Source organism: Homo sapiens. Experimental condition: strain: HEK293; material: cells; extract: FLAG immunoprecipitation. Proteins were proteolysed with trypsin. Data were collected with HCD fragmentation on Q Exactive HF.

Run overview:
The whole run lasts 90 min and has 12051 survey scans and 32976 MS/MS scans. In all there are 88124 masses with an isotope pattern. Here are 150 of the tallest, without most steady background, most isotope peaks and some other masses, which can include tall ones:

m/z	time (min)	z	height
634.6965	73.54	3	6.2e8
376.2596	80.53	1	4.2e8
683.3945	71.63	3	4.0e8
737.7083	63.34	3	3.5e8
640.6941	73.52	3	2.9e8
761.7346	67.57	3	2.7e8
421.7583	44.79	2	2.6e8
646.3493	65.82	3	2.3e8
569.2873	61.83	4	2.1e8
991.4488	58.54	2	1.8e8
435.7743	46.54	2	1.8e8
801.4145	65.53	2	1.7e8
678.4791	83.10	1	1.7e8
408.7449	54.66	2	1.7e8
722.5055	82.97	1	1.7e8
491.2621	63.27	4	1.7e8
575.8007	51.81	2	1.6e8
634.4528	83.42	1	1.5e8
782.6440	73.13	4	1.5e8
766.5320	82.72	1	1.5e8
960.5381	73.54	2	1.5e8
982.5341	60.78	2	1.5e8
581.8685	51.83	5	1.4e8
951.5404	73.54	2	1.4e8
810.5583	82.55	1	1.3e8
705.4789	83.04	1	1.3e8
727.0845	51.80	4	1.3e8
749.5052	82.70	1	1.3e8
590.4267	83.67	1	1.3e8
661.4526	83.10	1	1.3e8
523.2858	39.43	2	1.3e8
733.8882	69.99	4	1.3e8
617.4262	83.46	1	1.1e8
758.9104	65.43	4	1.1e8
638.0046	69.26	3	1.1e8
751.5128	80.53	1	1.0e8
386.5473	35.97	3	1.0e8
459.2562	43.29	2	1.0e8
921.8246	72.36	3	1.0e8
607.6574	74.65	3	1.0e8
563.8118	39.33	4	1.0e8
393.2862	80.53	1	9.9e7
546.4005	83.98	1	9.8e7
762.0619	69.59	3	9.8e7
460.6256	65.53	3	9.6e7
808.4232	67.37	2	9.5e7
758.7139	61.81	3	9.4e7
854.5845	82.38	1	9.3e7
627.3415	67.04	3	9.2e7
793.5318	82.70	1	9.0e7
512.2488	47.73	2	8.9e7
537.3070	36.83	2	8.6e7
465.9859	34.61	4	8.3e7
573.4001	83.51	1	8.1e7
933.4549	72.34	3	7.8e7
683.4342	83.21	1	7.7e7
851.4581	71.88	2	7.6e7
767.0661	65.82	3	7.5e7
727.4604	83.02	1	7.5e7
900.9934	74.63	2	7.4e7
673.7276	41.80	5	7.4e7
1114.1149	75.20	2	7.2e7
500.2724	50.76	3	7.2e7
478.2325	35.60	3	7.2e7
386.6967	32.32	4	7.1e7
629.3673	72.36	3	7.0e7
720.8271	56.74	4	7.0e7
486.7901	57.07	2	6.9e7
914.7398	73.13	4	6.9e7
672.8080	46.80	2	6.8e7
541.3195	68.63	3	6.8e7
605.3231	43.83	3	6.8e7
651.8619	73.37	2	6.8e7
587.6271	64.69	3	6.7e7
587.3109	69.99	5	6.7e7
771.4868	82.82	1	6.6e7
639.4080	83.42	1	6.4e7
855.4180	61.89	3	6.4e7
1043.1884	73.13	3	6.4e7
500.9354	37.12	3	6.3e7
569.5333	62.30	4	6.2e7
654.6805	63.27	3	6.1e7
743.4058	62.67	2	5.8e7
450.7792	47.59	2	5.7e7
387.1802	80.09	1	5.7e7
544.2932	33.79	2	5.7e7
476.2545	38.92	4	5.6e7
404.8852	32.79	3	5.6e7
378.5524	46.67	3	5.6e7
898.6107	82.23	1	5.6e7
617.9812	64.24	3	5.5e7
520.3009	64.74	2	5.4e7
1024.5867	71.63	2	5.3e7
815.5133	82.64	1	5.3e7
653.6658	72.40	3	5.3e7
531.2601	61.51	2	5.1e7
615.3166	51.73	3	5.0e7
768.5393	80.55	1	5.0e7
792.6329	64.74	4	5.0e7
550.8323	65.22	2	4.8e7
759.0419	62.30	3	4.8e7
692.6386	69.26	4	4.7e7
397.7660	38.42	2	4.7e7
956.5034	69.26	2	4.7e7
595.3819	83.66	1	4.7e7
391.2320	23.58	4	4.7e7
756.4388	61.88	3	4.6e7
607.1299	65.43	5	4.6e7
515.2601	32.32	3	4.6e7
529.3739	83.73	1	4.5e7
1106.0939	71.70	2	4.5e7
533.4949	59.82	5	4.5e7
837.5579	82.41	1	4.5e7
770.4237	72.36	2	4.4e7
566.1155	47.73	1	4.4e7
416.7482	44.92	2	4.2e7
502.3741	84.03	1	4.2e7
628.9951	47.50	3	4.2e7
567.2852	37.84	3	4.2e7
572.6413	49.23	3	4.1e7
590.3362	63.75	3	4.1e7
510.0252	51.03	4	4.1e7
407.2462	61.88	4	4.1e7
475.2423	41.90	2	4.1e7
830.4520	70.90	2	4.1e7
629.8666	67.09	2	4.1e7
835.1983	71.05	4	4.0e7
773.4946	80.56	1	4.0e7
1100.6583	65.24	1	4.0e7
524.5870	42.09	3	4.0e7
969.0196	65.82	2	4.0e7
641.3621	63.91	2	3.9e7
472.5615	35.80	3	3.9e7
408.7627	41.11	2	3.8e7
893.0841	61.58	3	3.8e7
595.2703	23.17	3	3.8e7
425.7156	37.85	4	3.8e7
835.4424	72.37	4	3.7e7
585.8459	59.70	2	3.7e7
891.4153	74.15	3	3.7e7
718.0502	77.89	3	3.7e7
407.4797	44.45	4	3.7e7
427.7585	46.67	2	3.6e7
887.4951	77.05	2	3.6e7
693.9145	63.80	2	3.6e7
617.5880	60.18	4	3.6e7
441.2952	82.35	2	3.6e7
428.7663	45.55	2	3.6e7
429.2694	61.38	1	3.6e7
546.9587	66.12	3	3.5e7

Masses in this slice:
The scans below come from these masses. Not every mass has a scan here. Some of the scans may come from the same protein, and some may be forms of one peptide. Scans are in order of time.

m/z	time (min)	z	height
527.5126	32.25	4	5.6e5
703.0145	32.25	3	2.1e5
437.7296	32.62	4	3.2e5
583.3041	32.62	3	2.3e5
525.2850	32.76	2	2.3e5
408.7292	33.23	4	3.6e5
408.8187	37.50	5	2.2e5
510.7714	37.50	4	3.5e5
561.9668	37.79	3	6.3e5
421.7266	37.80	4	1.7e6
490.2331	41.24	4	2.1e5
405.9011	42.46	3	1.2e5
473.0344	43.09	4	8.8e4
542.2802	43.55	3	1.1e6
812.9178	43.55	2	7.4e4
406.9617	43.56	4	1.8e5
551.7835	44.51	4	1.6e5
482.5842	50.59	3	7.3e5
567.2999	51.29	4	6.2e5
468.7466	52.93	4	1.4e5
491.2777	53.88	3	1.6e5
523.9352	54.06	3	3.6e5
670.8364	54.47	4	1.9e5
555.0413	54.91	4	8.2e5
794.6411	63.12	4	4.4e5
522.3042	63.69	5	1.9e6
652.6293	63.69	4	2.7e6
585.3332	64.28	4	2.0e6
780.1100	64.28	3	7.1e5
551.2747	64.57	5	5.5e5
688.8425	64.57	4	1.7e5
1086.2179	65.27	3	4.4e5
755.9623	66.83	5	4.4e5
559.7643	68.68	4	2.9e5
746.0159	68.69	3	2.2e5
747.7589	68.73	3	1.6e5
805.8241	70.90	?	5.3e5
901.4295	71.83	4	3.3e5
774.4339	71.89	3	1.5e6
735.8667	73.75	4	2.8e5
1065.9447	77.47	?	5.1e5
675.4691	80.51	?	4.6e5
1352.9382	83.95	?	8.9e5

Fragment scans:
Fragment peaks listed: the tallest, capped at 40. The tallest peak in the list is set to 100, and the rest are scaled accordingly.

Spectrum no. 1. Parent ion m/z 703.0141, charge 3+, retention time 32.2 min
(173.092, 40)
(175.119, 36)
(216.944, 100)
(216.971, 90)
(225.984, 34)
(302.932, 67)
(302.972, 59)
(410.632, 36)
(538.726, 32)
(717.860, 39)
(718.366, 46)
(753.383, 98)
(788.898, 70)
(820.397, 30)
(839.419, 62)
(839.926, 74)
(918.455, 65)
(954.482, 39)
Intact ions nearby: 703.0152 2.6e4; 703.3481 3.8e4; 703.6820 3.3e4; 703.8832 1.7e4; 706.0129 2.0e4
Fragment matches: 175.119 -> y1 +R, 717.860 -> y14²⁺, 753.383 -> y15²⁺ +A, 788.898 -> y16²⁺ +A, 839.419 -> y17²⁺ +T, 918.455 -> y19²⁺ +GT, 173.092 -> a2, 718.366 -> y14²⁺ isotope, 839.926 -> y17²⁺ isotope
Possible identities:
1. EAAGTTAAAGTGGATEQPPRHR (confidence 90%)

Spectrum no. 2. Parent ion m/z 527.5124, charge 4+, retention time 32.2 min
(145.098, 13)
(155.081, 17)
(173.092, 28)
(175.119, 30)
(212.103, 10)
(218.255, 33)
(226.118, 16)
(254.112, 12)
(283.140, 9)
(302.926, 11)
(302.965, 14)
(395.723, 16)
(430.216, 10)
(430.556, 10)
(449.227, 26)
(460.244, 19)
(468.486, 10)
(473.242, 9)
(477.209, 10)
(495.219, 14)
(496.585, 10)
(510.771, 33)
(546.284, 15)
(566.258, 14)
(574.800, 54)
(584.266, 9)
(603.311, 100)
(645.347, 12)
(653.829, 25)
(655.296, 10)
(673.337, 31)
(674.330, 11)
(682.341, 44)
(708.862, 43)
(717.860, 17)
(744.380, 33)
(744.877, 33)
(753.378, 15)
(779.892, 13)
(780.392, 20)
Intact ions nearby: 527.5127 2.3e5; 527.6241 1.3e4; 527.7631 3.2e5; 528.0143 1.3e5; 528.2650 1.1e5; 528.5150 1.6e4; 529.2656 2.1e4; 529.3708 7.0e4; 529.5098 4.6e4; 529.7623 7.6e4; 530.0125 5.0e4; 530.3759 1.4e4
The same neutral mass as scan 1, at another charge and at about the same time. Shared peaks include scan 1's y1, y14²⁺ and y15²⁺.
Fragment matches: 175.119 -> y1 +R, 395.723 -> y6²⁺, 460.244 -> y7²⁺ +E, 510.771 -> y8²⁺ +T, 546.284 -> y9²⁺ +A, 574.800 -> y10²⁺ +G, 603.311 -> y11²⁺ +G, 653.829 -> y12²⁺ +T, 682.341 -> y13²⁺ +G, 717.860 -> y14²⁺ +A, 753.378 -> y15²⁺ +A, 645.347 -> y5-NH3, 673.337 -> y13-H2O²⁺, 708.862 -> y14-H2O²⁺, 744.380 -> y15-H2O²⁺, 779.892 -> y16-H2O²⁺, 780.392 -> y16-NH3²⁺, 254.112 -> b3-H2O, 584.266 -> b7-H2O, 655.296 -> b8-H2O, 173.092 -> a2, 226.118 -> QP internal, 744.877 -> y15-H2O²⁺ isotope
Possible identities:
1. EAAGTTAAAGTGGATEQPPRHR (confidence 99%)

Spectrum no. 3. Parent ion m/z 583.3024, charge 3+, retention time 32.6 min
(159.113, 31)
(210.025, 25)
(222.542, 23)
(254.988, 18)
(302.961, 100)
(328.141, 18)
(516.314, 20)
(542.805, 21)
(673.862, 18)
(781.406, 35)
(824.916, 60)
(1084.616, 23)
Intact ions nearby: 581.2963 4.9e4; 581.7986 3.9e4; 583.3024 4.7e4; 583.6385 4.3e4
Fragment matches: 516.314 -> y5, 1084.616 -> y10, 542.805 -> y10²⁺, 673.862 -> y12²⁺ +FD, 781.406 -> y14²⁺ +SQ, 824.916 -> y15²⁺ +S, 159.113 -> a2
Possible identities:
1. VSSQFDPNKQTPSGKK (confidence 90%)

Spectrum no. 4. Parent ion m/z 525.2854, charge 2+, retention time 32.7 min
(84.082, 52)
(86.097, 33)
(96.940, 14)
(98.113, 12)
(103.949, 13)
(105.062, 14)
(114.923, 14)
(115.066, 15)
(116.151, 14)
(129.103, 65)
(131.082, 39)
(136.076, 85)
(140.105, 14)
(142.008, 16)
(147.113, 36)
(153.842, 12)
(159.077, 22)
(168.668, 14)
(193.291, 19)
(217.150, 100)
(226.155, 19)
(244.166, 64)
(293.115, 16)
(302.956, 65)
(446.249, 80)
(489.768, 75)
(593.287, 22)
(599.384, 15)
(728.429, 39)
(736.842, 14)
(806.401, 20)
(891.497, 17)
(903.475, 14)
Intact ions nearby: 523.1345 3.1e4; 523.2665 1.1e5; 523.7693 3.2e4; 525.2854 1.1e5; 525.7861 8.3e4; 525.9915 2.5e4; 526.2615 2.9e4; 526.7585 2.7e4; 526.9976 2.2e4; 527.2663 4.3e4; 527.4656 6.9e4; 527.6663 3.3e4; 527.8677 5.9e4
Fragment matches: 147.113 -> y1 +K, 244.166 -> y2 +P, 599.384 -> y5 +KNL, 728.429 -> y6 +E, 891.497 -> y7 +Y, 446.249 -> y7²⁺, 489.768 -> y8²⁺ +S, 159.077 -> b2 +AS, 806.401 -> b7, 129.103 -> y1-H2O, 226.155 -> y2-H2O, 131.082 -> a2, 293.115 -> YE internal, 84.082 -> imm. K-NH3, 86.097 -> imm. L/I, 136.076 -> imm. Y
Possible identities:
1. ASYEKNLPK (confidence 99%)

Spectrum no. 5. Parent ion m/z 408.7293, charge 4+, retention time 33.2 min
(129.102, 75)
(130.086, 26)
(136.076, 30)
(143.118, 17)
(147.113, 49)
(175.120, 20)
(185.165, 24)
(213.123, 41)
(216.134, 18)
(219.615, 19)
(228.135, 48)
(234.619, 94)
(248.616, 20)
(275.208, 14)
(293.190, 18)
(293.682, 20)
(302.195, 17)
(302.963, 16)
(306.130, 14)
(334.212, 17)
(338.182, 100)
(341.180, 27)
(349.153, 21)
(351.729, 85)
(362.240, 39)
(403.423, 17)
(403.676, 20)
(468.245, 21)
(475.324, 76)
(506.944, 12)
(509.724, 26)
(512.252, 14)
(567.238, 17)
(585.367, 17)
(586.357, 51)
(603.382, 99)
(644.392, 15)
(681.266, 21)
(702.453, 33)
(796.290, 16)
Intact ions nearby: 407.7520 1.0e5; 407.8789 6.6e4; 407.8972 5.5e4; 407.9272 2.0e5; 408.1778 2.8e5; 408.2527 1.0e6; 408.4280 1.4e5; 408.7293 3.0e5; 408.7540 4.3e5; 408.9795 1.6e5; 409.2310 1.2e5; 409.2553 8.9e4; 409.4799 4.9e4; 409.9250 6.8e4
Fragment matches: 147.113 -> y1 +K, 512.252 -> y4 +YAM, 506.944 -> y13³⁺, 129.102 -> y1-H2O, 130.086 -> y1-NH3, 185.165 -> a2, 136.076 -> imm. Y
Possible identities:
1. LVQKKDTGHIYAMK (confidence 60%)

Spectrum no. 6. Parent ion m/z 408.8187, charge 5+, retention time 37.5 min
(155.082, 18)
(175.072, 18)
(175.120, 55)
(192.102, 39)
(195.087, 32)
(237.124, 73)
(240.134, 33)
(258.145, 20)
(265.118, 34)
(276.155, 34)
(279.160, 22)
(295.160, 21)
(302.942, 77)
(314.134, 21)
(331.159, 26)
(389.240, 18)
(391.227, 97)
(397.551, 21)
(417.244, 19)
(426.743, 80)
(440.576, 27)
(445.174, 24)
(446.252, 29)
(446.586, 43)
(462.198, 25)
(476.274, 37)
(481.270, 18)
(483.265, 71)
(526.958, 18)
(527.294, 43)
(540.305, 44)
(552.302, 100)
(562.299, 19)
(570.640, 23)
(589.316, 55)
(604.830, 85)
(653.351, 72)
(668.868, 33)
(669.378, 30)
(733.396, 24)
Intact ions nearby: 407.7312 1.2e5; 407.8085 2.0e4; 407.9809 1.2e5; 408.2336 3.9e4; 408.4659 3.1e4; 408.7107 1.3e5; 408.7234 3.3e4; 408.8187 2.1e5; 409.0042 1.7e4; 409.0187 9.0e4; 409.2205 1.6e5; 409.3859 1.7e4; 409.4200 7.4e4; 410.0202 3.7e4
Fragment matches: 175.120 -> y1 +R, 391.227 -> y6²⁺, 426.743 -> y7²⁺ +A, 476.274 -> y8²⁺ +V, 540.305 -> y9²⁺ +Q, 604.830 -> y10²⁺ +E, 668.868 -> y11²⁺ +K, 446.252 -> y11³⁺, 733.396 -> y12²⁺ +E, 526.958 -> y13³⁺ +L, 570.640 -> y14³⁺ +M, 331.159 -> b3 +KSD, 462.198 -> b4 +M, 314.134 -> b3-NH3, 445.174 -> b4-NH3, 446.586 -> y11³⁺ isotope
Possible identities:
1. KSDMLEKEQVAHIRAER (confidence 99%)

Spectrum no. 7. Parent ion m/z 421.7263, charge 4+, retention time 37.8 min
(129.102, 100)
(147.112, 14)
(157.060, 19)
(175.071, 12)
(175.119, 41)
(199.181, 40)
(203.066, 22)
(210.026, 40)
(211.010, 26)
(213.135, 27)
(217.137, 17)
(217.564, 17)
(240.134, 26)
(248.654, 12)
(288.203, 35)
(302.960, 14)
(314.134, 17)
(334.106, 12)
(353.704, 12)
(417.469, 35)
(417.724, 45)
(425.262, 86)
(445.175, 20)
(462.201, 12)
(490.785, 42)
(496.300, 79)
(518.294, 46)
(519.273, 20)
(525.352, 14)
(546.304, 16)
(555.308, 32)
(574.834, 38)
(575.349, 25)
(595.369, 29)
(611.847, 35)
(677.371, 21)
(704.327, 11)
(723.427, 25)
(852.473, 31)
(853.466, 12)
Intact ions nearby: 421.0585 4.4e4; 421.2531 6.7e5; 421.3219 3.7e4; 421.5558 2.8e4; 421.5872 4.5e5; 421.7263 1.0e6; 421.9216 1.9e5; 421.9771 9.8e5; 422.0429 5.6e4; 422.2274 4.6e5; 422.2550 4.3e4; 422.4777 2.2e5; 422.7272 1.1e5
Against scan 6, this peptide measures about 356.18 Da lighter. Recurring here: that scan's b4 and y1. Shifted by that mass, divided by the ion's charge: that scan's y6²⁺ to 213.135 (y3²⁺ here), y7²⁺ to 248.654 (y4²⁺ here), y11²⁺ to 490.785 (y8²⁺ here), y12²⁺ to 555.308 (y9²⁺ here).
Fragment matches: 175.119 -> y1 +R, 288.203 -> y2 +I, 425.262 -> y3 +H, 213.135 -> y3²⁺, 496.300 -> y4 +A, 248.654 -> y4²⁺, 595.369 -> y5 +V, 723.427 -> y6 +Q, 852.473 -> y7 +E, 490.785 -> y8²⁺ +K, 555.308 -> y9²⁺ +E, 611.847 -> y10²⁺ +L, 677.371 -> y11²⁺ +M, 519.273 -> y13³⁺ +SD, 462.201 -> b4, 704.327 -> b6 +LE, 353.704 -> y6-NH3²⁺, 546.304 -> y9-H2O²⁺, 314.134 -> b3-NH3, 445.175 -> b4-NH3, 417.469 -> precursor-NH3⁴⁺, 175.071 -> SD-CO internal, 203.066 -> SD internal, 334.106 -> SDM internal, 417.724 -> precursor-NH3⁴⁺ isotope
Possible identities:
1. KSDMLEKEQVAHIR (confidence 99%)

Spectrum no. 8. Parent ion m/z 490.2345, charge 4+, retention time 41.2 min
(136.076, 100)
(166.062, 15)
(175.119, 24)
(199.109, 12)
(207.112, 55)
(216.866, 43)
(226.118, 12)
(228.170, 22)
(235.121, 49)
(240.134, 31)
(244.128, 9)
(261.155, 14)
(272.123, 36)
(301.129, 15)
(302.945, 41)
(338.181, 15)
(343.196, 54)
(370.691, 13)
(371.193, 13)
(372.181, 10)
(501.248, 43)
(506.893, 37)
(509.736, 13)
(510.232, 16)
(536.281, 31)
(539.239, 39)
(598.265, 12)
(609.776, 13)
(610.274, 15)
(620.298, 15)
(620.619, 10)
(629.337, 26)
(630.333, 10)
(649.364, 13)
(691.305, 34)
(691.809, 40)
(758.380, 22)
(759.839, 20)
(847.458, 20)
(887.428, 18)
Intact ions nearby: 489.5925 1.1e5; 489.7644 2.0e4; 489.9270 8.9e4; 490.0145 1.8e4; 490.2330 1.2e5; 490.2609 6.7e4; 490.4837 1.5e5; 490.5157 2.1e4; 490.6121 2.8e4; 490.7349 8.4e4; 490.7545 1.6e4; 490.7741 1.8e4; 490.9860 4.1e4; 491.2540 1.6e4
Fragment matches: 175.119 -> y1 +R, 338.181 -> y2 +Y, 501.248 -> y3 +Y, 629.337 -> y4 +K, 758.380 -> y5 +E, 887.428 -> y6 +E, 509.736 -> y7²⁺ +M, 609.776 -> y9²⁺ +AE, 691.305 -> y10²⁺ +Y, 759.839 -> y11²⁺ +H, 506.893 -> y11³⁺, 539.239 -> y12³⁺ +P, 228.170 -> b2 +VK, 343.196 -> b3 +D, 370.691 -> b6²⁺ +PHY, 235.121 -> PH internal, 244.128 -> KD internal, 301.129 -> HY internal, 598.265 -> PHYAE internal, 136.076 -> imm. Y, 610.274 -> y9²⁺ isotope, 691.809 -> y10²⁺ isotope
Possible identities:
1. VKDPHYAEMEEKYYR (confidence 99%)

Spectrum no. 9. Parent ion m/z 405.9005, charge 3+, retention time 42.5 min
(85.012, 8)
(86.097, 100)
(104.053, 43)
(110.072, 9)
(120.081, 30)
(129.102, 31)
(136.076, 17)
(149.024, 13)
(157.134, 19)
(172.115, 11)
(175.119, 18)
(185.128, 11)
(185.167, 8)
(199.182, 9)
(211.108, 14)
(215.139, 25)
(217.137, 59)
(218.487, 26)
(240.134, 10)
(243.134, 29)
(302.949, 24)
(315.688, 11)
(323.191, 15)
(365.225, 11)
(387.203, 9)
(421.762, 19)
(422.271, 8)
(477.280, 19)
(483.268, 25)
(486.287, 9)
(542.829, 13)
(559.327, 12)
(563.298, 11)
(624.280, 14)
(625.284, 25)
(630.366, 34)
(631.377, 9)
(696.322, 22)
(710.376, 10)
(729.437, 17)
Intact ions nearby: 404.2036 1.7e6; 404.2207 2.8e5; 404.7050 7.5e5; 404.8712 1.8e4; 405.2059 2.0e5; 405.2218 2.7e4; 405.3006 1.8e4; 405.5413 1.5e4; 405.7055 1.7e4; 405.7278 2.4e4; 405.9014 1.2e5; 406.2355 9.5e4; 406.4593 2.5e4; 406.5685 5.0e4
Fragment matches: 175.119 -> y1 +R, 559.327 -> y4 +QKQ, 630.366 -> y5 +A, 315.688 -> y5²⁺, 729.437 -> y6 +V, 365.225 -> y6²⁺, 421.762 -> y7²⁺ +L, 486.287 -> y8²⁺ +E, 542.829 -> y9²⁺ +L, 477.280 -> y8-H2O²⁺, 217.137 -> a2, 215.139 -> LE-CO internal, 243.134 -> LE internal, 86.097 -> imm. L/I, 104.053 -> imm. M
Possible identities:
1. MLELVAQKQR (confidence 99%)

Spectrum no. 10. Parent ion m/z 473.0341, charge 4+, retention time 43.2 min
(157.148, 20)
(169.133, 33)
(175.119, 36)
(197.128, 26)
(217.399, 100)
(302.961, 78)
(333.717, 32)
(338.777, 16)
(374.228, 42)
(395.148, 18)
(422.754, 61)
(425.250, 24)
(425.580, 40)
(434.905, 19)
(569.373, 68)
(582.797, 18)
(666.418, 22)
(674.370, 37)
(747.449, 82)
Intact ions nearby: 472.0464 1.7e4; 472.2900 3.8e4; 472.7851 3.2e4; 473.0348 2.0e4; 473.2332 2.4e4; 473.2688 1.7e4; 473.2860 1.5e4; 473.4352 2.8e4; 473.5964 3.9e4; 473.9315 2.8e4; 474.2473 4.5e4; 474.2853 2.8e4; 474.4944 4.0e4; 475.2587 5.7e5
Fragment matches: 175.119 -> y1 +R, 569.373 -> y5, 666.418 -> y6 +P, 333.717 -> y6²⁺
Possible identities:
1. QLRNEKDKPLPPLLAR isolated at M+1 (confidence 60%)

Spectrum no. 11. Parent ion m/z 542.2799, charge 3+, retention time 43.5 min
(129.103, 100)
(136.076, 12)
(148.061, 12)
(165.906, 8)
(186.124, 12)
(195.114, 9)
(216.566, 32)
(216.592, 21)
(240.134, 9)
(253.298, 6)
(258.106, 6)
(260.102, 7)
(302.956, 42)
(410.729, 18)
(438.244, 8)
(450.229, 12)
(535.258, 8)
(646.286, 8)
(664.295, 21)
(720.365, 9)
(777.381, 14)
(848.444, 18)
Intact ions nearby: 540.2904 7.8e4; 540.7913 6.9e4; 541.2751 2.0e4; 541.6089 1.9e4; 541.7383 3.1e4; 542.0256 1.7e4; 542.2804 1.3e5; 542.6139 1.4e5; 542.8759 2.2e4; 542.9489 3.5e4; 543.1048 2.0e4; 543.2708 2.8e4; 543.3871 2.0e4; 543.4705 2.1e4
Fragment matches: 148.061 -> y1 +E, 535.258 -> y4 +KMQ, 664.295 -> y5 +E, 777.381 -> y6 +I, 720.365 -> y11²⁺, 186.124 -> b2 +GK, 848.444 -> b7, 258.106 -> y2-H2O, 646.286 -> y5-H2O, 136.076 -> imm. Y
Possible identities:
1. GKYKEELIEKMQE (confidence 90%)

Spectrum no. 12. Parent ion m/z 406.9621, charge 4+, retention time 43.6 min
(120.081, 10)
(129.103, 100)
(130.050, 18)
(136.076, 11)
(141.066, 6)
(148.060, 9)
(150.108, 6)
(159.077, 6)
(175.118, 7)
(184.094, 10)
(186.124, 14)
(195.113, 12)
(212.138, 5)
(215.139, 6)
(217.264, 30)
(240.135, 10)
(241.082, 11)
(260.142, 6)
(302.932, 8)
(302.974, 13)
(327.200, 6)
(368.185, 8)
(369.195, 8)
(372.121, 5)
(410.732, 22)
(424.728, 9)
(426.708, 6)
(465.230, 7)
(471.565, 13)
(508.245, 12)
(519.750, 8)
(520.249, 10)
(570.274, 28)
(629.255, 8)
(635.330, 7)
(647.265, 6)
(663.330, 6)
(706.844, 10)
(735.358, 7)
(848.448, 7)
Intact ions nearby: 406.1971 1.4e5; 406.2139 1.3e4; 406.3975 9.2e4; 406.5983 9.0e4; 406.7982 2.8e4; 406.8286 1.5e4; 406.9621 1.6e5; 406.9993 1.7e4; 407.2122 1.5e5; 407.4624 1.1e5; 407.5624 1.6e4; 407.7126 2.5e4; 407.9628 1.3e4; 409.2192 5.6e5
Same neutral mass as scan 11, at another charge and at about the same time. Recurring here: scan 11's b2, b7 and y1.
Fragment matches: 148.060 -> y1 +E, 186.124 -> b2 +GK, 735.358 -> b6, 368.185 -> b6²⁺, 848.448 -> b7 +L, 424.728 -> b7²⁺, 130.050 -> y1-H2O, 647.265 -> y5-NH3, 136.076 -> imm. Y
Possible identities:
1. GKYKEELIEKMQE (confidence 90%)

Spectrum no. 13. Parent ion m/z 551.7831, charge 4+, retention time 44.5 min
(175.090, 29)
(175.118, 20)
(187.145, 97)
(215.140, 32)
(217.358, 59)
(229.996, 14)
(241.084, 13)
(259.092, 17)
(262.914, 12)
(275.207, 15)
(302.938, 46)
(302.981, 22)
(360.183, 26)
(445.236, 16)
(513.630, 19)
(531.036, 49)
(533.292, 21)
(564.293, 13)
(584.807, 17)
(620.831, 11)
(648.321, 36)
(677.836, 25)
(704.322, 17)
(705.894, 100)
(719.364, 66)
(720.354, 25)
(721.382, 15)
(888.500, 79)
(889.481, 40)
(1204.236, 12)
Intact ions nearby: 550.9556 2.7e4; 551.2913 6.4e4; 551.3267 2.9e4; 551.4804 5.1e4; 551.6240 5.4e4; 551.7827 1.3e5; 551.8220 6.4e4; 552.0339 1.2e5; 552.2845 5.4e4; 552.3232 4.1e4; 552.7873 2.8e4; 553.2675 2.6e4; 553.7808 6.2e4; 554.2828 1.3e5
Fragment matches: 275.207 -> y2 +KK, 533.292 -> y4 +EE, 648.321 -> y5 +D, 719.364 -> y6 +A, 360.183 -> y6²⁺, 445.236 -> y8²⁺ +GL, 704.322 -> y12²⁺, 584.807 -> b10-H2O²⁺, 677.836 -> b12-H2O²⁺
Possible identities:
1. QKKLEVAMEEEGLADEEKK (confidence 90%)

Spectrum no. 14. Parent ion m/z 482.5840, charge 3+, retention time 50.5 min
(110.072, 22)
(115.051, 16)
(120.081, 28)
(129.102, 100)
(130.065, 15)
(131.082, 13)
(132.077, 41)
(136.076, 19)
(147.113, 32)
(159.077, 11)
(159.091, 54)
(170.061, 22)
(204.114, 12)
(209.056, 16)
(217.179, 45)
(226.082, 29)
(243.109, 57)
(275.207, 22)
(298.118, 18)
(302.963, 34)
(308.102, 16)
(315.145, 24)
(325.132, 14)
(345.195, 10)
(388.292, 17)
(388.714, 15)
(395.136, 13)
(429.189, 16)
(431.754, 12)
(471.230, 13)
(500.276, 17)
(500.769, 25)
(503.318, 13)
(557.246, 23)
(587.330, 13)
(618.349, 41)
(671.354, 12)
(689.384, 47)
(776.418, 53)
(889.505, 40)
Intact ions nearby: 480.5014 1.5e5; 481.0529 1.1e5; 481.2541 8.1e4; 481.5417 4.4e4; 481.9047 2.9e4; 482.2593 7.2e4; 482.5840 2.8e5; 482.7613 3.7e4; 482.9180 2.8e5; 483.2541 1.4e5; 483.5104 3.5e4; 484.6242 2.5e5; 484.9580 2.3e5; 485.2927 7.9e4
Fragment matches: 147.113 -> y1 +K, 275.207 -> y2 +K, 388.292 -> y3 +L, 503.318 -> y4 +D, 618.349 -> y5 +D, 689.384 -> y6 +A, 345.195 -> y6²⁺, 776.418 -> y7 +S, 388.714 -> y7²⁺, 889.505 -> y8 +L, 243.109 -> b2 +NQ, 429.189 -> b3 +W, 557.246 -> b4 +Q, 129.102 -> y1-H2O, 500.276 -> y9-H2O²⁺, 500.769 -> y9-NH3²⁺, 226.082 -> b2-NH3, 131.082 -> SA-CO internal, 159.077 -> SA internal, 315.145 -> QW internal, 159.091 -> imm. W
Possible identities:
1. NQWQLSADDLKK (confidence 99%)

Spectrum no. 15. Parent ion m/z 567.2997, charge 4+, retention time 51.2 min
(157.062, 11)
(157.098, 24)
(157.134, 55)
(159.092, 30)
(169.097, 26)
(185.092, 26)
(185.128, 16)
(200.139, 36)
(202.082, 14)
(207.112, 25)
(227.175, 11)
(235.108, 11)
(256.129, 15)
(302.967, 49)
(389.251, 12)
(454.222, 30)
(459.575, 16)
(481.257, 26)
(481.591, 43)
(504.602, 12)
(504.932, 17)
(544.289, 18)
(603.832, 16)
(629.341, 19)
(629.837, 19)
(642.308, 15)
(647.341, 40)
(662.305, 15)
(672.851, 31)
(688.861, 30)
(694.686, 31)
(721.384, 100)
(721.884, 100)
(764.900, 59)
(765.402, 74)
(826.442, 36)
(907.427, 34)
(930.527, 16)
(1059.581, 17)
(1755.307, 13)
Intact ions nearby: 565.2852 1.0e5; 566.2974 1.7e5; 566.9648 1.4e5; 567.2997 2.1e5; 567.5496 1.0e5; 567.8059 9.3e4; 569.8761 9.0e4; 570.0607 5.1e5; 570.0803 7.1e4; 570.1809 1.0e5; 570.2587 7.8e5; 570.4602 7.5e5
Fragment matches: 389.251 -> y4, 930.527 -> y9, 1059.581 -> y10 +E, 603.832 -> y11²⁺ +F, 647.341 -> y12²⁺ +S, 694.686 -> y18³⁺, 185.128 -> b2 +AI, 826.442 -> b7, 157.134 -> a2
Possible identities:
1. AIIRENEFSFEDNAIKGGKK (confidence 90%)

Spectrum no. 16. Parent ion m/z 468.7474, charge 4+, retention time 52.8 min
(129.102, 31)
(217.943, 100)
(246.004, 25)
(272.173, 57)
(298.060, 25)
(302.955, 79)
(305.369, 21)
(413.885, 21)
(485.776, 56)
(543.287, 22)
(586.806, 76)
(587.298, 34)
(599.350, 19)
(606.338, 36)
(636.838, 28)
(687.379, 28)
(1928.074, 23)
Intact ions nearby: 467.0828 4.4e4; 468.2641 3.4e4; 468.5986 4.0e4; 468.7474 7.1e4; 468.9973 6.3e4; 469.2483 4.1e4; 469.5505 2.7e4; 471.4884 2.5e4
Fragment matches: 272.173 -> y2 +PR, 485.776 -> y8²⁺, 543.287 -> y9²⁺ +D, 586.806 -> y10²⁺ +S
Possible identities:
1. EMVGALVSDGLDRKEPR (confidence 90%)

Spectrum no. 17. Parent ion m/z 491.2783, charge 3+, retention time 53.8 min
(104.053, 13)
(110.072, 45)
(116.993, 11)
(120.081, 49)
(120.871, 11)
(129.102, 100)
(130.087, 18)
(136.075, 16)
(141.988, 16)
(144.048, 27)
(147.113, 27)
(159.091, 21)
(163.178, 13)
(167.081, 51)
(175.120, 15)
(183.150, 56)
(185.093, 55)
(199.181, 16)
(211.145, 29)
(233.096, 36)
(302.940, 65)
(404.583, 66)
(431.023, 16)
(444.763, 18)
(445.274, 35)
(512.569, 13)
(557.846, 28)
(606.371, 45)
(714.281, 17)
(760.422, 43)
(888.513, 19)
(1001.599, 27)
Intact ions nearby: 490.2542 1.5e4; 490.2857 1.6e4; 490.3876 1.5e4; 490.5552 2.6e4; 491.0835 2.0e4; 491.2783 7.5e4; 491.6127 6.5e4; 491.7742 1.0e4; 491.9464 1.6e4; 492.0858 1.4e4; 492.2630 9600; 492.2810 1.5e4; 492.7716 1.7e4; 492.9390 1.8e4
Fragment matches: 147.113 -> y1 +K, 445.274 -> y5, 760.422 -> y8 +SEV, 888.513 -> y9 +K, 444.763 -> y9²⁺, 1001.599 -> y10 +L, 557.846 -> y11²⁺ +L, 606.371 -> y12²⁺ +P, 404.583 -> y12³⁺, 129.102 -> y1-H2O, 130.087 -> y1-NH3, 233.096 -> a2, 104.053 -> imm. M
Possible identities:
1. EMPLLKSEVAAGVK (confidence 99%)

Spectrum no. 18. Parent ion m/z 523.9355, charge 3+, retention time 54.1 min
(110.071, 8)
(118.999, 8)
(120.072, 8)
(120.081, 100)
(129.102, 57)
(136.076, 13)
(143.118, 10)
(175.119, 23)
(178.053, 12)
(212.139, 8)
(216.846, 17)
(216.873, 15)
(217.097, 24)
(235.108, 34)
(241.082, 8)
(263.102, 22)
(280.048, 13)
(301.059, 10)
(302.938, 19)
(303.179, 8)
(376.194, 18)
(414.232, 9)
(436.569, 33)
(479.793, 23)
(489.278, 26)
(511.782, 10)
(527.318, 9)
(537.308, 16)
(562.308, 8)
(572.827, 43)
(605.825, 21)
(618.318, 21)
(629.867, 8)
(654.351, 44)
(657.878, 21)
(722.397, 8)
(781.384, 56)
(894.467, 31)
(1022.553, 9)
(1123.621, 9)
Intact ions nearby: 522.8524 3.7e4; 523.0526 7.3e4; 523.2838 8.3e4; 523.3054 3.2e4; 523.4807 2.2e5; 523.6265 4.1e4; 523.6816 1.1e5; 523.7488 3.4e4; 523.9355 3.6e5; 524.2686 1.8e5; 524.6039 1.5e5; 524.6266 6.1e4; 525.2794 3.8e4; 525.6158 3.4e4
Fragment matches: 175.119 -> y1 +R, 376.194 -> y3 +SN, 489.278 -> y4 +I, 618.318 -> y5 +E, 781.384 -> y6 +Y, 894.467 -> y7 +I, 1022.553 -> y8 +K, 511.782 -> y8²⁺, 562.308 -> y9²⁺ +T, 605.825 -> y10²⁺ +S, 654.351 -> y11²⁺ +P, 436.569 -> y11³⁺, 263.102 -> b2 +FD, 235.108 -> a2, 414.232 -> PSTK internal, 527.318 -> PSTKI internal, 120.081 -> imm. F, 136.076 -> imm. Y
Possible identities:
1. FDPSTKIYEISNR (confidence 99%)

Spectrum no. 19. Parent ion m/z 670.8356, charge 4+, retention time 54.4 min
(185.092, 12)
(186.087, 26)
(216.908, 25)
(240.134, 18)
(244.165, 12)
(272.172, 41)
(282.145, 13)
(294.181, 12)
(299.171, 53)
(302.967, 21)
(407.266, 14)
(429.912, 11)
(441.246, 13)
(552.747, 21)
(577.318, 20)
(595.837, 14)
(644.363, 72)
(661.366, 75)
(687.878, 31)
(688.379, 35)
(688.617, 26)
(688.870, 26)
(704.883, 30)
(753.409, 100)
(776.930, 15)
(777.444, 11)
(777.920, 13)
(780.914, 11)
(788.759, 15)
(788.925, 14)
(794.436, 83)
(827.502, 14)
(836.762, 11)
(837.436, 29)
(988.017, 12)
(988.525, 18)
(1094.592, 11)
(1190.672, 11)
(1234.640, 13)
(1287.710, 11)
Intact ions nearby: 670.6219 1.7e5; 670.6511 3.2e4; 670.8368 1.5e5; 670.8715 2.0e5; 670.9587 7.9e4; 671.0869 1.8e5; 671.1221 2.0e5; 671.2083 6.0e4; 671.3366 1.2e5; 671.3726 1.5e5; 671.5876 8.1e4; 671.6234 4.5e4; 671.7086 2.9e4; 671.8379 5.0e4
Fragment matches: 272.172 -> y2 +PR, 577.318 -> y10²⁺, 661.366 -> y12²⁺ +PA, 441.246 -> y12³⁺, 704.883 -> y13²⁺ +S, 753.409 -> y14²⁺ +P, 788.925 -> y15²⁺ +A, 552.747 -> b10²⁺, 837.436 -> y16-H2O²⁺, 282.145 -> b3-H2O
Possible identities:
1. IGEKMETEADAPSPAPSLGERLEPR (confidence 90%)

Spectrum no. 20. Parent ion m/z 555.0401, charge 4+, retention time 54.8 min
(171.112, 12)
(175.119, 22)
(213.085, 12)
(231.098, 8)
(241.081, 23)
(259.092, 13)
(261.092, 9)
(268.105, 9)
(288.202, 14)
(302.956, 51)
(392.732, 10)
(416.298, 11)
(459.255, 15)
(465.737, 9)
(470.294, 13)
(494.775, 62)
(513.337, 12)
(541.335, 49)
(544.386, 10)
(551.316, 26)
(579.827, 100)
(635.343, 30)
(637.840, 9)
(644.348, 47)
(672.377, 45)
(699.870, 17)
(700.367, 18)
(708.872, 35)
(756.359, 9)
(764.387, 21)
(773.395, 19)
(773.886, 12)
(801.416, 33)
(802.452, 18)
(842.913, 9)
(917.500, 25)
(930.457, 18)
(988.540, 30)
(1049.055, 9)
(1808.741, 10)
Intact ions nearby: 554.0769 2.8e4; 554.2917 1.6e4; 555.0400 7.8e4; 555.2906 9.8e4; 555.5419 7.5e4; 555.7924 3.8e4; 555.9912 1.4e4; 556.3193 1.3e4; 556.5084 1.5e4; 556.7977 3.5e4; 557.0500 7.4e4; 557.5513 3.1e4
Fragment matches: 175.119 -> y1 +R, 288.202 -> y2 +L, 416.298 -> y3 +K, 544.386 -> y4 +K, 917.500 -> y7 +DEE, 459.255 -> y7²⁺, 988.540 -> y8 +A, 494.775 -> y8²⁺, 551.316 -> y9²⁺ +L, 579.827 -> y10²⁺ +G, 644.348 -> y11²⁺ +E, 708.872 -> y12²⁺ +E, 773.395 -> y13²⁺ +E, 470.294 -> b4, 541.335 -> b5 +A, 672.377 -> b6 +M, 801.416 -> b7 +E, 930.457 -> b8 +E, 465.737 -> b8²⁺, 392.732 -> y6-H2O²⁺, 635.343 -> y11-H2O²⁺, 699.870 -> y12-H2O²⁺, 764.387 -> y13-H2O²⁺, 513.337 -> a5, 171.112 -> VA internal, 231.098 -> EE-CO internal, 241.081 -> EE-H2O internal, 259.092 -> EE internal, 261.092 -> ME internal, 700.367 -> y12-H2O²⁺ isotope
Possible identities:
1. KLEVAMEEEGLADEEKKLR (confidence 99%)

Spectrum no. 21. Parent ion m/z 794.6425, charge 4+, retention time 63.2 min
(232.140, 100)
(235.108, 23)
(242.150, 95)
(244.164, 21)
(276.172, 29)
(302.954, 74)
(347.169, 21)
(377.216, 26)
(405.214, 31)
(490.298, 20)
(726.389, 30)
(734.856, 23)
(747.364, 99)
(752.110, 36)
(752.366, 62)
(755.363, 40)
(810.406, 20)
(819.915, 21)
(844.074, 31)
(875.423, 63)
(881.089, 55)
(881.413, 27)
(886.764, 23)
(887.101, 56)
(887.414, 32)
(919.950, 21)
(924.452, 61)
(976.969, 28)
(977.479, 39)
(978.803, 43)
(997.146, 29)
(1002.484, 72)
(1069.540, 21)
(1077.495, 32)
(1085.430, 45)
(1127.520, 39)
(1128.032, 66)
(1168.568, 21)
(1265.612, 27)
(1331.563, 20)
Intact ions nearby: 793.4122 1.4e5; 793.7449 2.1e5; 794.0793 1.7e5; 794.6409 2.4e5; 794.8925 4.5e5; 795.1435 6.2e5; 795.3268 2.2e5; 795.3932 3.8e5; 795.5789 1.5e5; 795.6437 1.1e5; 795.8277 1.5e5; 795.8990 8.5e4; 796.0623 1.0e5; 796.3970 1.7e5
Fragment matches: 232.140 -> y2 +GR, 347.169 -> y3 +D, 747.364 -> y7, 875.423 -> y8 +Q, 755.363 -> y13²⁺, 976.969 -> y17²⁺, 1127.520 -> y20²⁺ +TEA, 886.764 -> y23³⁺ +EFK, 924.452 -> y24³⁺ +I, 978.803 -> y25³⁺ +Y, 1002.484 -> y26³⁺ +A, 752.110 -> y26⁴⁺, 242.150 -> b3 +GIA, 405.214 -> b4 +Y, 810.406 -> b21³⁺, 377.216 -> a4, 235.108 -> AY internal, 276.172 -> FK internal, 752.366 -> y26⁴⁺ isotope, 887.101 -> y23³⁺ isotope, 977.479 -> y17²⁺ isotope
Possible identities:
1. GIAYIEFKTEADAEKTFEEKQGTEIDGR (confidence 90%)

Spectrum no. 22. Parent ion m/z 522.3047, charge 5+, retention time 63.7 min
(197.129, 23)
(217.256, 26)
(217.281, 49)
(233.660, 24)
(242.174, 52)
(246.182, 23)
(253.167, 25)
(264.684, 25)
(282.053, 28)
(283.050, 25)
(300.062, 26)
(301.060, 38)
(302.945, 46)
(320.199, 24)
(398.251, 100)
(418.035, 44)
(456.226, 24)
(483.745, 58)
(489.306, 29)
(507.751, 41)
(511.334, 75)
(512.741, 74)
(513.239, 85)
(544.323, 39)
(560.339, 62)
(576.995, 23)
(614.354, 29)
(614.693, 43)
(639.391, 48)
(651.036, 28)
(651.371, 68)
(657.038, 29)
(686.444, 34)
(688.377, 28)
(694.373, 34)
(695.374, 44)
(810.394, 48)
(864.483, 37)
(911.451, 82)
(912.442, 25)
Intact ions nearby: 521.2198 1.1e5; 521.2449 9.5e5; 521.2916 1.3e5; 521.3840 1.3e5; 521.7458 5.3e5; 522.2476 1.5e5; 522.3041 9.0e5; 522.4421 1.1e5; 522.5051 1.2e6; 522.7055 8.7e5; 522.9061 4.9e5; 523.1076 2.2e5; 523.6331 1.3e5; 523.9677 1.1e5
Fragment matches: 246.182 -> y2 +VK, 686.444 -> y6, 544.323 -> y10²⁺, 864.483 -> y15²⁺, 614.354 -> y16³⁺ +L, 657.038 -> y17³⁺ +Q, 398.251 -> b3 +LRQ, 511.334 -> b4 +L, 639.391 -> b5 +Q, 320.199 -> b5²⁺, 253.167 -> b2-NH3, 614.693 -> y16³⁺ isotope
Possible identities:
1. LRQLQQLQQLRDSGEKVVEIVK (confidence 90%)

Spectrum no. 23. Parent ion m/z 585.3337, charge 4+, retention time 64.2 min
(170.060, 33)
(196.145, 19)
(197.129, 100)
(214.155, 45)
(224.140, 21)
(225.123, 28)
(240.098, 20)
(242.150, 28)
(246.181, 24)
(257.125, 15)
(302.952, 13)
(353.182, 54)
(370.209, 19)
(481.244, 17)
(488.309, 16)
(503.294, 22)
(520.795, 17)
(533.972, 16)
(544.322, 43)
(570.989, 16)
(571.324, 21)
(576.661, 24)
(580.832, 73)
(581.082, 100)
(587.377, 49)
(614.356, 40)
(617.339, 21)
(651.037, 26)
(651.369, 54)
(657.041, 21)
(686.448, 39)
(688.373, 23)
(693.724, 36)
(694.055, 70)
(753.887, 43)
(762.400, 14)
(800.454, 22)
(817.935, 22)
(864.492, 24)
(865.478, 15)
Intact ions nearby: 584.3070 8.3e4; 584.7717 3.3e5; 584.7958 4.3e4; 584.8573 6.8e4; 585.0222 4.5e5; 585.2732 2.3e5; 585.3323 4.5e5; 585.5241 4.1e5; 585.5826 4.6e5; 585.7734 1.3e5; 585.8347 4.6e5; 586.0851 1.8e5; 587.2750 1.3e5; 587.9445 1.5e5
Against scan 22, the neutral mass is about 269.18 Da lighter. Shared peaks include scan 22's y2, y6, y10²⁺, y15²⁺, y16³⁺ and y17³⁺. Moved by the same mass: that scan's b4 to 242.150 (b2 here), b5 to 370.209 (b3 here).
Fragment matches: 246.181 -> y2 +VK, 488.309 -> y4 +EI, 587.377 -> y5 +V, 686.448 -> y6 +V, 544.322 -> y10²⁺, 800.454 -> y14²⁺, 533.972 -> y14³⁺, 864.492 -> y15²⁺ +Q, 576.661 -> y15³⁺, 614.356 -> y16³⁺ +L, 657.041 -> y17³⁺ +Q, 242.150 -> b2 +QL, 370.209 -> b3 +Q, 224.140 -> b2-H2O, 225.123 -> b2-NH3, 353.182 -> b3-NH3, 481.244 -> b4-NH3, 617.339 -> b10-H2O²⁺, 753.887 -> b13-H2O²⁺, 817.935 -> b14-H2O²⁺, 214.155 -> a2, 580.832 -> precursor-H2O⁴⁺, 581.082 -> precursor-NH3⁴⁺, 257.125 -> QQ internal
Possible identities:
1. QLQQLQQLRDSGEKVVEIVK (confidence 99%)

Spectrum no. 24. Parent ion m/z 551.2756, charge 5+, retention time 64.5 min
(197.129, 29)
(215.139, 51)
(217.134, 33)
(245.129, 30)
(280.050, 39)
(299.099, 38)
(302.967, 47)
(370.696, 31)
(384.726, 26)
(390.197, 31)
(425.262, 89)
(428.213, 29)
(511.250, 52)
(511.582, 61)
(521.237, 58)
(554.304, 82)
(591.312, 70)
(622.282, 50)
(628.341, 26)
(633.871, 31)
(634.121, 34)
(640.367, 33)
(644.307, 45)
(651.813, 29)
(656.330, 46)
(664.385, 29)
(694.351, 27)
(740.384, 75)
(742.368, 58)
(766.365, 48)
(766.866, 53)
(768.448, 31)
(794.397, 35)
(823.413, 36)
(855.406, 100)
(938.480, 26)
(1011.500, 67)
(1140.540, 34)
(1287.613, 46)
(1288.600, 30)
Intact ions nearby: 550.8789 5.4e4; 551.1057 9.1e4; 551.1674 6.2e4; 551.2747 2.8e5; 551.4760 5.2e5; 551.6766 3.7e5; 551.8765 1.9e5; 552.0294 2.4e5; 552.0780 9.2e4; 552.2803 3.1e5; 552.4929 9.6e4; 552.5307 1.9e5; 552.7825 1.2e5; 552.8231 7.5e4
Fragment matches: 425.262 -> y3 +HIR, 554.304 -> y4 +E, 740.384 -> y5 +W, 370.696 -> y5²⁺, 855.406 -> y6 +D, 428.213 -> y6²⁺, 1011.500 -> y8 +GV, 1140.540 -> y9 +E, 1287.613 -> y10 +F, 644.307 -> y10²⁺, 766.365 -> y12²⁺ +PF, 511.250 -> y12³⁺, 656.330 -> y16³⁺, 742.368 -> y18³⁺ +EE, 794.397 -> y20³⁺ +GV, 823.413 -> y21³⁺ +S, 217.134 -> PF-CO internal, 245.129 -> PF internal, 521.237 -> PFFE internal, 511.582 -> y12³⁺ isotope, 766.866 -> y12²⁺ isotope
Possible identities:
1. IGNSGVEEIKGHPFFEGVDWEHIR (confidence 99%)

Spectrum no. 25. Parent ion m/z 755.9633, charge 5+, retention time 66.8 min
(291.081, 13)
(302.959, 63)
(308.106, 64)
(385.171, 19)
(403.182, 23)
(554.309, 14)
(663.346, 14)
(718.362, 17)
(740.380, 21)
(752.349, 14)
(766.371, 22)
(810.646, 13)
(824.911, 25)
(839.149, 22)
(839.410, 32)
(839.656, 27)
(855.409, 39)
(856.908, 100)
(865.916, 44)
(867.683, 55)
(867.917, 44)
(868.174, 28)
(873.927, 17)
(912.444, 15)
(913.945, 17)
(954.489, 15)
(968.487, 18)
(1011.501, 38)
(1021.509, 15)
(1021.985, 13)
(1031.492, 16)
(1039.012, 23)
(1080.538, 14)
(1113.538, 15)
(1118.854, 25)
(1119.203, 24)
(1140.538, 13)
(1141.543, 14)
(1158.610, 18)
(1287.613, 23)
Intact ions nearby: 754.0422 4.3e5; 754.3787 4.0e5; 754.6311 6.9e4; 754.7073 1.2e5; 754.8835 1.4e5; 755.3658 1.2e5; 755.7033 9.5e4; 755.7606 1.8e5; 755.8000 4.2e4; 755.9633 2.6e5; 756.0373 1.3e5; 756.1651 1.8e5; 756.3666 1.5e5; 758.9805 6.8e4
Fragment matches: 554.309 -> y4, 740.380 -> y5 +W, 855.409 -> y6 +D, 954.489 -> y7 +V, 1011.501 -> y8 +G, 1140.538 -> y9 +E, 1287.613 -> y10 +F, 766.371 -> y12²⁺ +PF, 308.106 -> b2 +FC[Carbamidomethyl], 403.182 -> b3-H2O, 1141.543 -> y9 isotope
Possible identities:
1. FC[Carbamidomethyl]IDSENRIGNSGVEEIKGHPFFEGVDWEHIR isolated at M+2 (confidence 85%)

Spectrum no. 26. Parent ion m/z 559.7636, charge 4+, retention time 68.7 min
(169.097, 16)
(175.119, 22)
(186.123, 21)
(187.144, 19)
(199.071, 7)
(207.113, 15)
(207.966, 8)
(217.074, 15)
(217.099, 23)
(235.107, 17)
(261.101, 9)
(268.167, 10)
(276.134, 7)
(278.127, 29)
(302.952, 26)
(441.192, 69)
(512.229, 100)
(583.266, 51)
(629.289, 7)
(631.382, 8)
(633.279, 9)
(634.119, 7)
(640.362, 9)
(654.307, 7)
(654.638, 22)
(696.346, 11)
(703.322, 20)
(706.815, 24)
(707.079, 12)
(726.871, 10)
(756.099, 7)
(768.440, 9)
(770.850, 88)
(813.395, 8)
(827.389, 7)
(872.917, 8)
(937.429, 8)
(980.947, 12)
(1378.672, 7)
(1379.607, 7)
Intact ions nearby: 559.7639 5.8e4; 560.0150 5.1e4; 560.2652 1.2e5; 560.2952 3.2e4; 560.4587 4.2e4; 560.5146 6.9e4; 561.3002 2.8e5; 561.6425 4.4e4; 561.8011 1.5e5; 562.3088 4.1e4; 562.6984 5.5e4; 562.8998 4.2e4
Fragment matches: 175.119 -> y1 +R, 278.127 -> y2 +C, 441.192 -> y3 +Y, 512.229 -> y4 +A, 583.266 -> y5 +A, 696.346 -> y6 +L, 726.871 -> y12²⁺, 872.917 -> y14²⁺ +EY, 937.429 -> y15²⁺ +E, 980.947 -> y16²⁺ +S, 654.307 -> y16³⁺, 703.322 -> y17³⁺ +F, 276.134 -> b3 +GAF, 770.850 -> b13²⁺, 827.389 -> b14²⁺ +L, 261.101 -> y2-NH3, 207.113 -> FS-CO internal, 217.099 -> FS-H2O internal, 235.107 -> FS internal
Possible identities:
1. GAFSEEYKRLDEDLAAYCR (confidence 99%)

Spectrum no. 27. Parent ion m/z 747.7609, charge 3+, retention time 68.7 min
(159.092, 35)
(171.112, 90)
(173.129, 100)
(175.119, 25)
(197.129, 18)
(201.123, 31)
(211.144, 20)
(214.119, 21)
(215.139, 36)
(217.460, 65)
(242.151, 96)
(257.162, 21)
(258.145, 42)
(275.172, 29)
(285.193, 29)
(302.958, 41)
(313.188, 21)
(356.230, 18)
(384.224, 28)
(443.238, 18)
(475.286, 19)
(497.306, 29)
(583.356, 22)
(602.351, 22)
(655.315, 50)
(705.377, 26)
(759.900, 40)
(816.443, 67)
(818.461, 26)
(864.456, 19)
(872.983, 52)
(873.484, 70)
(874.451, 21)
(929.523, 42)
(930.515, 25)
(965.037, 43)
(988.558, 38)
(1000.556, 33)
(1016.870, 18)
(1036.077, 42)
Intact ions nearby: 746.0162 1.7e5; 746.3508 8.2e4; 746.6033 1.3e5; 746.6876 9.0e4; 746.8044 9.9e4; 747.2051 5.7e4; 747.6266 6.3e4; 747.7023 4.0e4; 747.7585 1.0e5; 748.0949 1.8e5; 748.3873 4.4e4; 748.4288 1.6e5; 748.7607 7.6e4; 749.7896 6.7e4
Fragment matches: 275.172 -> y2 +QK, 475.286 -> y4 +TV, 705.377 -> y6 +ET, 818.461 -> y7 +L, 988.558 -> y9 +GL, 759.900 -> y13²⁺, 816.443 -> y14²⁺ +L, 872.983 -> y15²⁺ +L, 929.523 -> y16²⁺ +L, 965.037 -> y17²⁺ +A, 1000.556 -> y18²⁺ +A, 1036.077 -> y19²⁺ +A, 171.112 -> b2 +GL, 242.151 -> b3 +A, 313.188 -> b4 +A, 384.224 -> b5 +A, 497.306 -> b6 +L, 257.162 -> y2-H2O, 258.145 -> y2-NH3, 356.230 -> y3-H2O, 285.193 -> a4, 173.129 -> TV-CO internal, 201.123 -> TV internal, 214.119 -> AAA internal, 873.484 -> y15²⁺ isotope
Possible identities:
1. GLAAALLLC[Carbamidomethyl]QNKGLLETTVQK (confidence 99%)

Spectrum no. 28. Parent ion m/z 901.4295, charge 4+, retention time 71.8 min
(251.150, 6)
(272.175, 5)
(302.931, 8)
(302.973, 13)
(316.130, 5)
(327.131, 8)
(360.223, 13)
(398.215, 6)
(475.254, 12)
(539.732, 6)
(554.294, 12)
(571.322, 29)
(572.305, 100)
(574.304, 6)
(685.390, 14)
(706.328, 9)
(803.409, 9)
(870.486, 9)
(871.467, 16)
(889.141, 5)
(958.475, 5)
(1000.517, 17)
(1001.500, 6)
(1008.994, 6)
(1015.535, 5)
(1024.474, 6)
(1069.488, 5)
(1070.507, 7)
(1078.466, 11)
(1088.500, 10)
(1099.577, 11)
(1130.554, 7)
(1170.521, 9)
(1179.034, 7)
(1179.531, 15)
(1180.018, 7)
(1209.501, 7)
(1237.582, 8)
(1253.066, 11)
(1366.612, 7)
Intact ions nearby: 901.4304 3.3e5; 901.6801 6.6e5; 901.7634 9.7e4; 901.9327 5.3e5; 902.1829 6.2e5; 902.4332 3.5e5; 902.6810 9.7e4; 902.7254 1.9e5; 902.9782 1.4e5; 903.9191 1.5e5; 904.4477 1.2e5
Fragment matches: 360.223 -> y3 +NVK, 475.254 -> y4 +N[Deamidated], 572.305 -> y5 +P, 685.390 -> y6 +I, 871.467 -> y7 +W, 1000.517 -> y8 +E, 1099.577 -> y9 +V, 706.328 -> b6, 1078.466 -> b9 +DEQ, 539.732 -> b9²⁺, 1209.501 -> b10 +M, 1179.034 -> b20²⁺, 1366.612 -> b23²⁺ +FVE, 1088.500 -> b19-H2O²⁺, 1170.521 -> b20-NH3²⁺, 316.130 -> EW internal, 327.131 -> PN[Deamidated]N internal, 1179.531 -> b20²⁺ isotope
Possible identities:
1. MSMKEVDEQMLNVQNKNSSYFVEWIPN[Deamidated]NVK (confidence 85%)
2. MSMKEVDEQMLNVQNKNSSYFVEWIPNN[Deamidated]VK (confidence 5%)
Same sequence; the site is what is uncertain.

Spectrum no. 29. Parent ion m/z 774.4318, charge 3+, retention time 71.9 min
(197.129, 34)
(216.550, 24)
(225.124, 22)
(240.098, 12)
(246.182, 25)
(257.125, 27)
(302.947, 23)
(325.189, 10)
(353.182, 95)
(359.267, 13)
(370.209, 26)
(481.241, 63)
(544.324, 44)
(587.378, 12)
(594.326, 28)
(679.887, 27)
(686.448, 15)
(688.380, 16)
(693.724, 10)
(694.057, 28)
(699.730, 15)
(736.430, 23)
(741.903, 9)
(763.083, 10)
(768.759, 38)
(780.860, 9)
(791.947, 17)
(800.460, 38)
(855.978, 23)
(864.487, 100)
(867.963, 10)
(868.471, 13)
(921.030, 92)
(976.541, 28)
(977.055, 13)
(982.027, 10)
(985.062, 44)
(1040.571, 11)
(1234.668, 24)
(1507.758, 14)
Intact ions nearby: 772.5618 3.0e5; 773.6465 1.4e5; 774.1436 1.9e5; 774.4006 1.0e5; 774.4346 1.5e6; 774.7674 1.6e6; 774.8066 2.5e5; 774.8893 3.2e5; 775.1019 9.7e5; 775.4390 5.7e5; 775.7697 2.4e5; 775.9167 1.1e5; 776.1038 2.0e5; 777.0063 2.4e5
Relative to scan 23, this peptide measures about 17.03 Da lighter. The peaks in common include that scan's y2, y5, y6, y10²⁺, y14²⁺ and y15²⁺. Moved by the same mass: that scan's b2 to 225.124, b3 to 353.182.
Fragment matches: 246.182 -> y2 +VK, 359.267 -> y3 +I, 587.378 -> y5 +VE, 686.448 -> y6 +V, 544.324 -> y10²⁺, 679.887 -> y12²⁺ +RD, 736.430 -> y13²⁺ +L, 800.460 -> y14²⁺ +Q, 864.487 -> y15²⁺ +Q, 921.030 -> y16²⁺ +L, 985.062 -> y17²⁺ +Q, 699.730 -> y18³⁺ +Q, 225.124 -> b2 +[Gln->pyro-Glu]-QL, 353.182 -> b3 +Q, 481.241 -> b4 +Q, 594.326 -> b5 +L, 1234.668 -> b10, 1507.758 -> b13 +SGE, 867.963 -> b15²⁺ +KV, 982.027 -> b17²⁺ +VE, 791.947 -> y14-NH3²⁺, 855.978 -> y15-NH3²⁺, 976.541 -> y17-NH3²⁺, 1040.571 -> y18-NH3²⁺, 197.129 -> a2, 325.189 -> a3, 768.759 -> precursor-NH3³⁺, 257.125 -> QQ internal, 370.209 -> LQQ internal, 868.471 -> b15²⁺ isotope
Possible identities:
1. [Gln->pyro-Glu]-QLQQLQQLRDSGEKVVEIVK (confidence 99%)

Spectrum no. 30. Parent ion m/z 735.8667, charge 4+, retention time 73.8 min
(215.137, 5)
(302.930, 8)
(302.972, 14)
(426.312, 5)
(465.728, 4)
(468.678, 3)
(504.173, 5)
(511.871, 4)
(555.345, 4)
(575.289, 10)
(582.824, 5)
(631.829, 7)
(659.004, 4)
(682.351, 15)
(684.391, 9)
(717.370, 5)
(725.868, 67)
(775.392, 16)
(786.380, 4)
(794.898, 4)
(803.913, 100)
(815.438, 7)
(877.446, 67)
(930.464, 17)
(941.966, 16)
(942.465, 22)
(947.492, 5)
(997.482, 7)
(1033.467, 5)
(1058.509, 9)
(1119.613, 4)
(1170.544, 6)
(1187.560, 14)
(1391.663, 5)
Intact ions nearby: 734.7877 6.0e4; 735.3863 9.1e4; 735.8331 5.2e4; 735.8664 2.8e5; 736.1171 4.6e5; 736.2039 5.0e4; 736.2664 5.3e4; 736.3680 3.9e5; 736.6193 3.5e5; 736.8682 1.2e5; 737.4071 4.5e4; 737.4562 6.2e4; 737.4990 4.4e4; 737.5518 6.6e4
Fragment matches: 575.289 -> y9²⁺, 631.829 -> y10²⁺ +L, 682.351 -> y11²⁺ +T, 725.868 -> y12²⁺ +S, 775.392 -> y13²⁺ +V, 803.913 -> y14²⁺ +G, 877.446 -> y15²⁺ +F, 941.966 -> y16²⁺ +E, 426.312 -> b4, 555.345 -> b5 +E, 684.391 -> b6 +E, 815.438 -> b7 +M, 930.464 -> b8 +D, 465.728 -> b8²⁺, 1058.509 -> b9 +Q, 1187.560 -> b10 +E, 1391.663 -> b12 +FG, 1033.467 -> y8-NH3, 794.898 -> y14-H2O²⁺, 997.482 -> y17-NH3²⁺, 1170.544 -> b10-NH3, 215.137 -> TL internal, 504.173 -> EMDQ internal, 942.465 -> y16²⁺ isotope
Possible identities:
1. AKLLEEMDQEFGVSTLVEEEFGQRR (confidence 99%)

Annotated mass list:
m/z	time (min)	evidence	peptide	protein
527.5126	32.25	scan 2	EAAGTTAAAGTGGATEQPPRHR	SART1
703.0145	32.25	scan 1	EAAGTTAAAGTGGATEQPPRHR	SART1
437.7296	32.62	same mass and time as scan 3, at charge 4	VSSQFDPNKQTPSGKK	EXOSC10
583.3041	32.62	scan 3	VSSQFDPNKQTPSGKK	EXOSC10
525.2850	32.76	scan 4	ASYEKNLPK	ACAP2
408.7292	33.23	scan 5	LVQKKDTGHIYAMK (uncertain)	STK38L, if the peptide is right
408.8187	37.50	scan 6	KSDMLEKEQVAHIRAER	STK38L
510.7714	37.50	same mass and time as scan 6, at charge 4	KSDMLEKEQVAHIRAER	STK38L
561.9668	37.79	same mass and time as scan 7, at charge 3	KSDMLEKEQVAHIR	STK38L
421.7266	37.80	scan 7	KSDMLEKEQVAHIR	STK38L
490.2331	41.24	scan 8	VKDPHYAEMEEKYYR	CHD3
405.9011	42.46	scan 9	MLELVAQKQR	UBXN1
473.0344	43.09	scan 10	QLRNEKDKPLPPLLAR isolated at M+1 (uncertain)	CHD3, if the peptide is right
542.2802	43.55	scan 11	GKYKEELIEKMQE	RPL26L1
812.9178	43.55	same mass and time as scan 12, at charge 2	GKYKEELIEKMQE	RPL26L1
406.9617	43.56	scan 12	GKYKEELIEKMQE	RPL26L1
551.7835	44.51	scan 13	QKKLEVAMEEEGLADEEKK	STK38L
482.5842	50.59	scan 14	NQWQLSADDLKK	CNP
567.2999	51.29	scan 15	AIIRENEFSFEDNAIKGGKK	CHD3
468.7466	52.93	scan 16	EMVGALVSDGLDRKEPR	CHD3
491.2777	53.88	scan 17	EMPLLKSEVAAGVK	EXOSC10
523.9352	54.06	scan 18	FDPSTKIYEISNR	EXOSC10
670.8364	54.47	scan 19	IGEKMETEADAPSPAPSLGERLEPR	CHD3
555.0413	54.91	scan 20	KLEVAMEEEGLADEEKKLR	STK38L
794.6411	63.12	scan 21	GIAYIEFKTEADAEKTFEEKQGTEIDGR	NCL
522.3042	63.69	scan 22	LRQLQQLQQLRDSGEKVVEIVK	SART1
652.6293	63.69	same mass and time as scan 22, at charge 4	LRQLQQLQQLRDSGEKVVEIVK	SART1
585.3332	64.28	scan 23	QLQQLQQLRDSGEKVVEIVK	SART1
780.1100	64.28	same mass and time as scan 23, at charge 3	QLQQLQQLRDSGEKVVEIVK	SART1
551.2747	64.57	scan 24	IGNSGVEEIKGHPFFEGVDWEHIR	STK38L
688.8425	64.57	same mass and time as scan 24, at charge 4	IGNSGVEEIKGHPFFEGVDWEHIR	STK38L
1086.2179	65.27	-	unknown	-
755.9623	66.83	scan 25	FC[Carbamidomethyl]IDSENRIGNSGVEEIKGHPFFEGVDWEHIR isolated at M+2	STK38L
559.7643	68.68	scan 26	GAFSEEYKRLDEDLAAYCR	CNP
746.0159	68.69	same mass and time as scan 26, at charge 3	GAFSEEYKRLDEDLAAYCR	CNP
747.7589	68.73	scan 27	GLAAALLLC[Carbamidomethyl]QNKGLLETTVQK	SART1
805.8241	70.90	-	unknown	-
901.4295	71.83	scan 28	MSMKEVDEQMLNVQNKNSSYFVEWIPN[Deamidated]NVK (site uncertain)	TUBB (or a close relative)
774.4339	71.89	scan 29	[Gln->pyro-Glu]-QLQQLQQLRDSGEKVVEIVK	SART1
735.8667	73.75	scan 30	AKLLEEMDQEFGVSTLVEEEFGQRR	SART1
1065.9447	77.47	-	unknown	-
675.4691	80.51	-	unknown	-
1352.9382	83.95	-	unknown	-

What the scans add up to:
- Scans 1, 2, 22, 23, 27, 29 and 30: 5 peptides of U4/U6.U5 tri-snRNP-associated protein 1 (SART1, O43290). These scans cover residues 12-33, 221-245, 509-530 and 637-657 of its 800 residues.
- Scans 3, 17 and 18: 3 peptides of Exosome complex component 10 (EXOSC10, Q01780). These scans cover residues 578-591, 711-723 and 836-851 of its 885 residues.
- Scans 6, 7, 13, 20, 24 and 25: 6 peptides of Serine/threonine-protein kinase 38-like (STK38L, Q9Y2H1). These scans cover residues 46-66, 123-139 and 361-392 of its 464 residues. Scan 5 may belong here too.
- Scans 8, 15, 16 and 19: 4 peptides of Chromodomain-helicase-DNA-binding protein 3 (CHD3, Q12873). These scans cover residues 609-623, 824-843, 1589-1613 and 1975-1991 of its 2000 residues. Scan 10 may belong here too.
- Scans 14 and 26: 2 peptides of 2',3'-cyclic-nucleotide 3'-phosphodiesterase (CNP, P09543). These scans cover residues 94-112 and 165-176 of its 421 residues.